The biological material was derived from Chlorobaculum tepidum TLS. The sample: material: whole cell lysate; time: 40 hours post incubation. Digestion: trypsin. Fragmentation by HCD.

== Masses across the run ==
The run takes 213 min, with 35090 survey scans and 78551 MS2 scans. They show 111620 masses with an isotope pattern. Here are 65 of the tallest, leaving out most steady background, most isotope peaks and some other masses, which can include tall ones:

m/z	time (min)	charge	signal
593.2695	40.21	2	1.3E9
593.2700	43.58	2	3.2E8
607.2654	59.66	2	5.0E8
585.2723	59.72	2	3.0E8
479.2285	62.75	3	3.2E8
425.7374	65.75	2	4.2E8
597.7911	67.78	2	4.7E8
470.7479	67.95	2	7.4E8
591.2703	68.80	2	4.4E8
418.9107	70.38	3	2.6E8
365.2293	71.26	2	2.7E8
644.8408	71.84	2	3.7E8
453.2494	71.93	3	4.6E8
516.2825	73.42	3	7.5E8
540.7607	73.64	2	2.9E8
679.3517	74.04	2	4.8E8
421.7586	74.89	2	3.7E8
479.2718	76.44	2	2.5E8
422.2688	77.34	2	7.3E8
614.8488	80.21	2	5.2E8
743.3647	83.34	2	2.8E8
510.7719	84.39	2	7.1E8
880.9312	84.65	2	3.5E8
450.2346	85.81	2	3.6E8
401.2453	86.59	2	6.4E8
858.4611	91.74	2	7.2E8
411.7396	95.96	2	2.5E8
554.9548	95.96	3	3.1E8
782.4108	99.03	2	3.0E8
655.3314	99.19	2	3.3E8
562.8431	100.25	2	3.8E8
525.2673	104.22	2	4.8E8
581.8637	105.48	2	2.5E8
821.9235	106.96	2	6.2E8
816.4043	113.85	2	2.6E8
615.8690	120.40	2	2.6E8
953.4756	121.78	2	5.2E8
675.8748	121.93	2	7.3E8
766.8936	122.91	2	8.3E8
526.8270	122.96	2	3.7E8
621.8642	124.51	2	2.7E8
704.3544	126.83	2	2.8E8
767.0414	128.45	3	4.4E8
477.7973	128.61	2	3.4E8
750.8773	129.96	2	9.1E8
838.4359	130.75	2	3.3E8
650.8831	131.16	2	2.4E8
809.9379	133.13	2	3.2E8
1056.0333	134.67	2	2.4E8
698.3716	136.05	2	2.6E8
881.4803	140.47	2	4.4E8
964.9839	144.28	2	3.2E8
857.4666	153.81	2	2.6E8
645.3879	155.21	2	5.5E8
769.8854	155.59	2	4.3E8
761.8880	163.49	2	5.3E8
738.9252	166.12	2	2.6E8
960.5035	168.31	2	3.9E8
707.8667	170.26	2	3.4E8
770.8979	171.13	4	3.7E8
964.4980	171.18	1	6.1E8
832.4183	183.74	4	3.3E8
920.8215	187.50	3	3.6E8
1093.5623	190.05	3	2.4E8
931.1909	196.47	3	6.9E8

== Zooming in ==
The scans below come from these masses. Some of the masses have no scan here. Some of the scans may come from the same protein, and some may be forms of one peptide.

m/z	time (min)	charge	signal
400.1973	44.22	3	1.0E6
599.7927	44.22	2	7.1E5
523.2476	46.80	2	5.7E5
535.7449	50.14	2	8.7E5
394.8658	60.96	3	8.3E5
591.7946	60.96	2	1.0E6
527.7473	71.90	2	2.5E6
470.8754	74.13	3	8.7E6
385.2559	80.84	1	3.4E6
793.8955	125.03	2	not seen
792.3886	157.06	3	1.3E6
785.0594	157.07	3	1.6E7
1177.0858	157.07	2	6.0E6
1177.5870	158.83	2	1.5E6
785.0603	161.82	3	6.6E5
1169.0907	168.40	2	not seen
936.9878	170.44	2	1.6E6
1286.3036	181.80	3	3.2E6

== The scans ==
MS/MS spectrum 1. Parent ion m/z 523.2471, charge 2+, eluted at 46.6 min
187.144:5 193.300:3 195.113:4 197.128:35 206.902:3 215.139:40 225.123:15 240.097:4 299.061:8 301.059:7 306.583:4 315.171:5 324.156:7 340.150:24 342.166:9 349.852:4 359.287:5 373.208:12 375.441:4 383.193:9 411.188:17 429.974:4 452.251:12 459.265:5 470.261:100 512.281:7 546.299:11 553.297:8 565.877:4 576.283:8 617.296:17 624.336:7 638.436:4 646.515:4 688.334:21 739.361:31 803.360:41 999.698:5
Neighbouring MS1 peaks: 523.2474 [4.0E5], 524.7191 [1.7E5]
Matched peaks:
y_3	373.208
y_4	470.261
y_5	617.296
y_6	688.334
y_7	803.360
y_4-H2O	452.251
y_5-CH4SO	553.297
y_6-CH4SO	624.336
y_7-CH4SO	739.361
b_2-H2O	225.123
b_3-H2O	340.150
b_4-H2O	411.188
a_2	215.139
internal PP	195.113
internal PPE	324.156
Sequence: ELDAM(ox)PPEK
Probability correct: 0.99
Not ruled out: none in contention

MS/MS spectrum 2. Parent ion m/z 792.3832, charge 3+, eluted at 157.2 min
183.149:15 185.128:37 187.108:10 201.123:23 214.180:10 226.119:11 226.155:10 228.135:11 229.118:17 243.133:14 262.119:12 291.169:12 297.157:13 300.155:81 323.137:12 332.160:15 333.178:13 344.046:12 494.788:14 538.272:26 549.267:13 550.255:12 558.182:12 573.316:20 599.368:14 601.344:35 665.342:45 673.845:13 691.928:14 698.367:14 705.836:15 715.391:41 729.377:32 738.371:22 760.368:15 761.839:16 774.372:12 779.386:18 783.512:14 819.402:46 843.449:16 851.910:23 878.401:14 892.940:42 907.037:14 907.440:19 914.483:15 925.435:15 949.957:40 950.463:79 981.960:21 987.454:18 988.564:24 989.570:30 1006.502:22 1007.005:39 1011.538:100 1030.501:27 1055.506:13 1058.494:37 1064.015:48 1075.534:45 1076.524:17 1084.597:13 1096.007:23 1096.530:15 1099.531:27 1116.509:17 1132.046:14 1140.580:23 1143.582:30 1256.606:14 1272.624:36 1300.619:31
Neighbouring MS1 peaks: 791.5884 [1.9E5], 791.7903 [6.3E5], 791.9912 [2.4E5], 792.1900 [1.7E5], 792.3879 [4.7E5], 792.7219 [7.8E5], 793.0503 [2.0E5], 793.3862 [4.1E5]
Matched peaks: no assignments
Sequence: unassigned

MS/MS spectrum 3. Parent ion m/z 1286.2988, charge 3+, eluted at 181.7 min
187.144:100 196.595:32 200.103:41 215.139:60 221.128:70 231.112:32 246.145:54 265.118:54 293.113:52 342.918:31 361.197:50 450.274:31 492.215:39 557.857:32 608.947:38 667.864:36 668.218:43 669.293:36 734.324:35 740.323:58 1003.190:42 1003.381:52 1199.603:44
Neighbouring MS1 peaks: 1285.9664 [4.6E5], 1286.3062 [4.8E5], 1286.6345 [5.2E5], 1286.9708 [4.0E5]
Matched peaks: no assignments
Sequence: no peptide assigned

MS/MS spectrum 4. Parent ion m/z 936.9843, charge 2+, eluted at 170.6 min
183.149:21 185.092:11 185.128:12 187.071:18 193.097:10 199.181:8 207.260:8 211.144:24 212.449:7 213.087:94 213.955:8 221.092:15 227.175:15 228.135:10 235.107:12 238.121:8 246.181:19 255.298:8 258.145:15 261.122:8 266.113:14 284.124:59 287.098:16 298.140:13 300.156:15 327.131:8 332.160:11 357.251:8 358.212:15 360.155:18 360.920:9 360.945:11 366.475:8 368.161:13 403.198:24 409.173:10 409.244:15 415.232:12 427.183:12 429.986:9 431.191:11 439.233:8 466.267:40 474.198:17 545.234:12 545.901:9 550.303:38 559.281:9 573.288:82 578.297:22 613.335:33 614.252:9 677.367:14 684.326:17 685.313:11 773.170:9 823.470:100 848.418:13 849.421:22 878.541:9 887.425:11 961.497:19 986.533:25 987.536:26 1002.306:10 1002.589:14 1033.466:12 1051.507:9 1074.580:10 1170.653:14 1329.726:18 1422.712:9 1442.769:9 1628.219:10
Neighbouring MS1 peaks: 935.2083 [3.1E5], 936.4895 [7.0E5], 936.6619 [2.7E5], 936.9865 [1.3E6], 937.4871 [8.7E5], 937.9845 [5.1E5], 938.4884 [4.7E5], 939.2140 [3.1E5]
Matched peaks:
y_2	246.181
y_3	409.244
y_4	466.267
y_5	613.335
y_7	823.470
y_8	986.533
y_10	1170.653
y_13	1442.769
b_3	284.124
b_4	431.191
b_5	545.234
b_9	887.425
b_3-H2O	266.113
b_10-NH3	1033.466
a_4	403.198
internal PLF	358.212
internal PDF	360.155
internal FGY	368.161
internal PLFG	415.232
internal PDFN	474.198
internal PLFGY	578.297
internal PLFGYV	677.367
y_8 iso1	987.536
Sequence: APDFNGTALYPLFGYVK
Probability correct: 0.99
Not ruled out: none in contention
Further peaks fit a co-eluting peptide: DALNGDVLLIFQPAEEK/2 at m/z 936.49, with b_2 187.071, b_3 300.156, y_5 573.288, b_7 685.313, y_7 848.418, y_8 961.497, y_9 1074.580

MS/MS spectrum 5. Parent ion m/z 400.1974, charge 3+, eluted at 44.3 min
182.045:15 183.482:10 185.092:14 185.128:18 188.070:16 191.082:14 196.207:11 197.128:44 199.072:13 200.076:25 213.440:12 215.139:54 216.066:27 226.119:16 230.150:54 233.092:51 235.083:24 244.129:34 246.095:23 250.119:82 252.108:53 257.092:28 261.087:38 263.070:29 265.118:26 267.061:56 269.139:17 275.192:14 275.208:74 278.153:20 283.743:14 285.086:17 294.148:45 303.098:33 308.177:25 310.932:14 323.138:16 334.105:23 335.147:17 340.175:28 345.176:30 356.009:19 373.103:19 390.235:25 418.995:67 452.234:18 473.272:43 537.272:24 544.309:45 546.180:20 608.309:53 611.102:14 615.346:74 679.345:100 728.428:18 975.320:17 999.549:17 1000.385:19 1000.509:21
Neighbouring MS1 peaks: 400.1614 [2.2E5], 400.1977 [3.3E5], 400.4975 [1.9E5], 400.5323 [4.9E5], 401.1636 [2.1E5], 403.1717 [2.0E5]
Matched peaks:
y_2	275.208
y_3	390.235
y_4	537.272
y_4++	269.139
y_5	608.309
y_6	679.345
y_6++	340.175
y_4-CH4SO	473.272
y_5-CH4SO	544.309
y_6-CH4SO	615.346
y_6-CH4SO++	308.177
y_7-CH4SO	728.428
y_8-H2O++	452.234
b_2-NH3	261.087
a_2	250.119
internal AM(ox)D	334.105
Sequence: NYEIAAM(ox)DKK
Probability correct: 0.99
Not ruled out: none in contention

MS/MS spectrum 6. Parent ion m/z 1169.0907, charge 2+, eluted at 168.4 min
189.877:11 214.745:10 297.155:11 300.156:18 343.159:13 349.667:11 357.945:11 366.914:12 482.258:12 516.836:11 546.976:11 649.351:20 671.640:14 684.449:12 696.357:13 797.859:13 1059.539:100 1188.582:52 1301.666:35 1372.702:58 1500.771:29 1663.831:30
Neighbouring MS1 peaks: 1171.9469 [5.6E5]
Matched peaks:
y_5	649.351
y_9	1059.539
y_10	1188.582
y_11	1301.666
y_12	1372.702
y_13	1500.771
y_14	1663.831
b_3	300.156
internal PAQ	297.155
internal DLN	343.159
Sequence: LADLNFYQAIEPAQNPMVFR
Probability correct: 0.90
Not ruled out: none in contention

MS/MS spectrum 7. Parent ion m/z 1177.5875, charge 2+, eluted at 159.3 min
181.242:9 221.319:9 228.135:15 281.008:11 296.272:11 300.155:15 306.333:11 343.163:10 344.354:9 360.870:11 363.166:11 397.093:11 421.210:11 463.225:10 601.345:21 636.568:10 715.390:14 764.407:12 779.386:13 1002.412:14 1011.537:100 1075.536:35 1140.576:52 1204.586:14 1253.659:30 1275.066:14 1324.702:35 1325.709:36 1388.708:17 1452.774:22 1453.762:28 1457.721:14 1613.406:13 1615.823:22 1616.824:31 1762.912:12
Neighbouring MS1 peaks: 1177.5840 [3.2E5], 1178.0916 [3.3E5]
Matched peaks:
y_6	779.386
y_9	1075.536
y_10	1204.586
y_12	1388.708
b_3	300.155
y_5-CH4SO	601.345
y_6-CH4SO	715.390
y_9-CH4SO	1011.537
y_10-CH4SO	1140.576
y_11-CH4SO	1253.659
y_12-CH4SO	1324.702
y_14-CH4SO	1615.823
y_12-CH4SO iso1	1325.709
y_14-CH4SO iso1	1616.824
Sequence: LADLNFYQAIEPAQNPM(ox)VFR selected as M+1
Probability correct: 0.90
Not ruled out: none in contention

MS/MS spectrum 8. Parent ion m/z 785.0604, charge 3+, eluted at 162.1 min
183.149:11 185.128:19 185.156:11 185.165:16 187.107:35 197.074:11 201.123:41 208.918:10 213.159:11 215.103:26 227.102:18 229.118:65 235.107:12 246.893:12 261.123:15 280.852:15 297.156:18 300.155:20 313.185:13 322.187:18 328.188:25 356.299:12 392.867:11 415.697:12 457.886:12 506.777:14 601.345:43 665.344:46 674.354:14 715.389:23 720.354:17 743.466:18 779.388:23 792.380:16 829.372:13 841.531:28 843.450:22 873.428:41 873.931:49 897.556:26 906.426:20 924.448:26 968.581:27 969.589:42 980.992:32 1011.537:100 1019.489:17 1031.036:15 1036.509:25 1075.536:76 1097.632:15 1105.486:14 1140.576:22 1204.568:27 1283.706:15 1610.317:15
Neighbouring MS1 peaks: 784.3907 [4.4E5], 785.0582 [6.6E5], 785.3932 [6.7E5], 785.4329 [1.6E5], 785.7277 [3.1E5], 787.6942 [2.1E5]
Relative to scan 6, this peptide measures about 15.99 Da heavier. Shared peaks include scan 6's b_3. Shifted by that mass: that scan's y_5 to 665.344, y_9 to 1075.536, y_10 to 1204.568.
Matched peaks:
y_2	322.187
y_5	665.344
y_6	779.388
y_9	1075.536
y_10	1204.568
b_2	185.128
b_3	300.155
b_6	674.354
b_9	1036.509
y_5-CH4SO	601.345
y_6-CH4SO	715.389
y_7-CH4SO	843.450
y_9-CH4SO	1011.537
y_10-CH4SO	1140.576
b_9-NH3	1019.489
internal PAQ	297.156
internal QAI	313.185
Sequence: LADLNFYQAIEPAQNPM(ox)VFR
Probability correct: 0.90
Not ruled out: none in contention

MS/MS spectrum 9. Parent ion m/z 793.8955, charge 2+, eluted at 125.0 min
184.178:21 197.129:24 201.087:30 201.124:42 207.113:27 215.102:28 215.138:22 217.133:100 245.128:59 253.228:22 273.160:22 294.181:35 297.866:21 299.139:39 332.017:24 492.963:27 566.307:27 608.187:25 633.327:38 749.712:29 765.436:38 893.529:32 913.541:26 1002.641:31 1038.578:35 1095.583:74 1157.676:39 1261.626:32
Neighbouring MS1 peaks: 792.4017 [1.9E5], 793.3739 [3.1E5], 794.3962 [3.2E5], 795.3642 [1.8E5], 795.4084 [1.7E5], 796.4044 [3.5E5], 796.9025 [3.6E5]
Matched peaks: no assignments
Sequence: unidentified

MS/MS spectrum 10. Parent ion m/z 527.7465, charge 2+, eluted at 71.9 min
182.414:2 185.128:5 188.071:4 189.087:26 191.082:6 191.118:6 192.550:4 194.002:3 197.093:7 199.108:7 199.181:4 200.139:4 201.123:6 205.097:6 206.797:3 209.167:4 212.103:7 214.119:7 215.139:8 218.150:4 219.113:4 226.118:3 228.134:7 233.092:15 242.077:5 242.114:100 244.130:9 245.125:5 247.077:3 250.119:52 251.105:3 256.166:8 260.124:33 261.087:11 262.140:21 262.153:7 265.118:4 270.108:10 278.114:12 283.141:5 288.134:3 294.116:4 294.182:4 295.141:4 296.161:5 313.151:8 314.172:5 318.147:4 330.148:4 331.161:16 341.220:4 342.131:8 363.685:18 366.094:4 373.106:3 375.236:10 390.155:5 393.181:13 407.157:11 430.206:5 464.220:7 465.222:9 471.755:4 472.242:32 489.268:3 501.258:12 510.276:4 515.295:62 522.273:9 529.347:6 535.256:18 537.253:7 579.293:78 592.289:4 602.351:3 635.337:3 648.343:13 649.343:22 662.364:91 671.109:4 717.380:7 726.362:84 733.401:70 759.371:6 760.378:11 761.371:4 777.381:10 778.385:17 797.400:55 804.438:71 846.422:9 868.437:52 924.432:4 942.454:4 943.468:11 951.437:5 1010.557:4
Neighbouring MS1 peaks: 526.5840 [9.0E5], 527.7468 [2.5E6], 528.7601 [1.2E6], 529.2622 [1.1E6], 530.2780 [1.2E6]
Against scan 5, the neutral mass is about 144.09 Da lighter. Moved by the same mass: that scan's y_4 to 393.181 (y_3 here), y_5 to 464.220 (y_4 here), y_6 to 535.256 (y_5 here).
Matched peaks:
y_2	262.140
y_3	393.181
y_4	464.220
y_5	535.256
y_6	648.343
y_7	777.381
b_2	278.114
b_3	407.157
y_2-H2O	244.130
y_7-H2O	759.371
b_2-NH3	261.087
a_2	250.119
Sequence: NYEIAAMDK
Probability correct: 0.90
Not ruled out: none in contention

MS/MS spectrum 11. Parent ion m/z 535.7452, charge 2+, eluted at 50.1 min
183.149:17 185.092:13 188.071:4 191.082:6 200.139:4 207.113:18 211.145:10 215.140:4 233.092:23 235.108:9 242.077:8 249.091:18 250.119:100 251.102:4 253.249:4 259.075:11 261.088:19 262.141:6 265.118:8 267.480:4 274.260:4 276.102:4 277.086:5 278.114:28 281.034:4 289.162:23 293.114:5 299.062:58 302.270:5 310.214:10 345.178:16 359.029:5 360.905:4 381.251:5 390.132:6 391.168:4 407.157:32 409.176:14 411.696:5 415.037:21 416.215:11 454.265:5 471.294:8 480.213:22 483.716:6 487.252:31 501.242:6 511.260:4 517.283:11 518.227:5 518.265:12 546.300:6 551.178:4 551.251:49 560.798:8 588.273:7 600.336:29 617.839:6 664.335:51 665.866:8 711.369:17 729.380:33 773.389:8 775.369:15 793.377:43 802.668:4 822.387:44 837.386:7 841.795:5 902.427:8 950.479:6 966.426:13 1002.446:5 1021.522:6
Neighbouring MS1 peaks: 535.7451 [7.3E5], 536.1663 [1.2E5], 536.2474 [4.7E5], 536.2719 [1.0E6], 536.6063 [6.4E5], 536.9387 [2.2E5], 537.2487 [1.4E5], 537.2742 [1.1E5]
Against scan 10, the neutral mass is about 16.00 Da heavier. Recurring here: scan 10's b_2, b_3 and y_2. Shifted by that mass: scan 10's y_3 to 409.176, y_4 to 480.213, y_5 to 551.251, y_6 to 664.335, y_7 to 793.377.
Matched peaks:
y_2	262.141
y_3	409.176
y_4	480.213
y_5	551.251
y_6	664.335
y_7	793.377
b_2	278.114
b_3	407.157
y_3-CH4SO	345.178
y_3-H2O	391.168
y_4-CH4SO	416.215
y_5-CH4SO	487.252
y_6-CH4SO	600.336
y_7-CH4SO	729.380
y_7-H2O	775.369
b_2-NH3	261.088
b_3-NH3	390.132
a_2	250.119
Sequence: NYEIAAM(ox)DK
Probability correct: 0.99
Not ruled out: none in contention
Further peaks fit a co-eluting peptide: M(ox)EPIVAKPHSPDNR/3 at m/z 536.27, with b_2 277.086, y_2 289.162, y_4 501.242, y_5 588.273, y_7 822.387, y_8 950.479, y_9 1021.522

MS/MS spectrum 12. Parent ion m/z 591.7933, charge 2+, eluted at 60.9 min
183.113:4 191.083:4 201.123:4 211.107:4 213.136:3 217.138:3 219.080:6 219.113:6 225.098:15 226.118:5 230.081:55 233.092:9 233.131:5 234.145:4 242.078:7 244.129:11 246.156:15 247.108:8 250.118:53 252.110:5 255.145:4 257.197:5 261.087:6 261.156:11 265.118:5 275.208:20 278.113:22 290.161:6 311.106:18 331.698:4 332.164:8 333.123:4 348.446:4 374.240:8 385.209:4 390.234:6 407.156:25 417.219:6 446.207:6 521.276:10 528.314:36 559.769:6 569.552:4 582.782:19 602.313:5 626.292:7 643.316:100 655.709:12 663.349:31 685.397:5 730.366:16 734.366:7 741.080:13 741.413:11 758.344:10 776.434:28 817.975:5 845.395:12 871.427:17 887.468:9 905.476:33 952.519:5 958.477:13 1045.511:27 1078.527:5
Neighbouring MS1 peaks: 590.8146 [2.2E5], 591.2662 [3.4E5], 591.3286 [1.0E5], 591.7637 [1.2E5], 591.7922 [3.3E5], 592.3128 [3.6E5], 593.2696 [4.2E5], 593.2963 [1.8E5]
Against scan 5, the neutral mass is about 16.00 Da lighter. Recurring here: scan 5's y_2 and y_3. Moved by the same mass: scan 5's y_4 to 521.276, y_6 to 663.349.
Matched peaks:
y_2	275.208
y_3	390.234
y_4	521.276
y_6	663.349
y_7	776.434
y_8	905.476
b_2	278.113
b_3	407.156
y_2-H2O	257.197
y_8-H2O	887.468
b_2-NH3	261.087
a_2	250.118
internal EIAA	385.209
internal AMDK	446.207
Sequence: NYEIAAMDKK
Probability correct: 0.99
Not ruled out: none in contention

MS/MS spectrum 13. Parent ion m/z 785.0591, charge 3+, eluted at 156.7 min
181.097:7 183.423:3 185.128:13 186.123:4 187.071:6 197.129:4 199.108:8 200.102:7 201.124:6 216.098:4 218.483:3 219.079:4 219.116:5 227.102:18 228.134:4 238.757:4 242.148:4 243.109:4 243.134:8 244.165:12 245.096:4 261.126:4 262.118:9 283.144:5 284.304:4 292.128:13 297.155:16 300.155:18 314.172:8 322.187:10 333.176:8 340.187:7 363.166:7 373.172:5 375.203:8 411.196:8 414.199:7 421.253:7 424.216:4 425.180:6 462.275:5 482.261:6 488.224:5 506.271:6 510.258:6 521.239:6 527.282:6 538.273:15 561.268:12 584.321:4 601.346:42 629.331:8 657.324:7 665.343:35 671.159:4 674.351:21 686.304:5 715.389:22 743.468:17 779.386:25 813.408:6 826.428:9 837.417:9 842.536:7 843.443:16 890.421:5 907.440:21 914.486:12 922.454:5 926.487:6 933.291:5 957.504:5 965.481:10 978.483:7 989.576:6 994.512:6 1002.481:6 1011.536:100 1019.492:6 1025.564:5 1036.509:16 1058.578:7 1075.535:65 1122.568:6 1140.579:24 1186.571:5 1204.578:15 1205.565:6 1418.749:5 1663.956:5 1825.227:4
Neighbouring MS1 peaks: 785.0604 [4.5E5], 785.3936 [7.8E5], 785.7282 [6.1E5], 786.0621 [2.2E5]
Same precursor as scan 8, but 5 min earlier. Shared peaks include that scan's b_3, b_6, b_9, y_2, y_5, y_6, y_9 and y_10.
Matched peaks:
y_2	322.187
y_3	421.253
y_5	665.343
y_5++	333.176
y_6	779.386
y_7	907.440
y_8	978.483
y_9	1075.535
y_9++	538.273
y_10	1204.578
b_2	185.128
b_3	300.155
b_5	527.282
b_6	674.351
b_7	837.417
b_8	965.481
b_9	1036.509
y_5-CH4SO	601.346
y_6-CH4SO	715.389
y_7-CH4SO	843.443
y_7-NH3	890.421
y_8-CH4SO	914.486
y_9-CH4SO	1011.536
y_9-CH4SO++	506.271
y_10-CH4SO	1140.579
y_10-H2O	1186.571
b_5-NH3	510.258
b_6-NH3	657.324
b_9-NH3	1019.492
internal PAQ	297.155
internal AIE	314.172
internal IEP	340.187
internal YQA	363.166
internal LNF	375.203
internal PAQN	411.196
internal ADLN	414.199
internal NFY	425.180
Sequence: LADLNFYQAIEPAQNPM(ox)VFR
Probability correct: 0.99
Not ruled out: none in contention

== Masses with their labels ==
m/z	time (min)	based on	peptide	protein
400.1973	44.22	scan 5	NYEIAAM(ox)DKK	rpmC
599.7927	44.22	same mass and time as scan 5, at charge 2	NYEIAAM(ox)DKK	rpmC
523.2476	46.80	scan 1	ELDAM(ox)PPEK	Phosphate transport system permease protein PstA (Q8KDZ6)
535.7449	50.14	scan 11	NYEIAAM(ox)DK	rpmC
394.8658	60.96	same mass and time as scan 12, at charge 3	NYEIAAMDKK	rpmC
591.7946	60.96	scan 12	NYEIAAMDKK	rpmC
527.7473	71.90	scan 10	NYEIAAMDK	rpmC
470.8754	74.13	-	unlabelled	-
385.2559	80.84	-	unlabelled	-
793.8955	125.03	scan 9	unlabelled	-
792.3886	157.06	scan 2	unlabelled	-
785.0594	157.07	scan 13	LADLNFYQAIEPAQNPM(ox)VFR	rpmC
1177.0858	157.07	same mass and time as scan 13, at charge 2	LADLNFYQAIEPAQNPM(ox)VFR	rpmC
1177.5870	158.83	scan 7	LADLNFYQAIEPAQNPM(ox)VFR selected as M+1	rpmC
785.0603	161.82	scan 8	LADLNFYQAIEPAQNPM(ox)VFR	rpmC
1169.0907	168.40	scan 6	LADLNFYQAIEPAQNPMVFR	rpmC
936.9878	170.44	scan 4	APDFNGTALYPLFGYVK	Phosphate transport system permease protein PstA (Q8KDZ6)
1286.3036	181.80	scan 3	unlabelled	-

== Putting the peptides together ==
- Scans 1 and 4: 2 peptides of Phosphate transport system permease protein PstA (CT0898, Q8KDZ6). These scans cover residues 91-99 and 172-188 of its 448 residues.
- Scans 5, 6, 7, 8, 10, 11, 12 and 13: 3 peptides of Large ribosomal subunit protein uL29 (rpmC, Q8KAI0). These scans cover residues 3-12 and 25-44 of its 68 residues.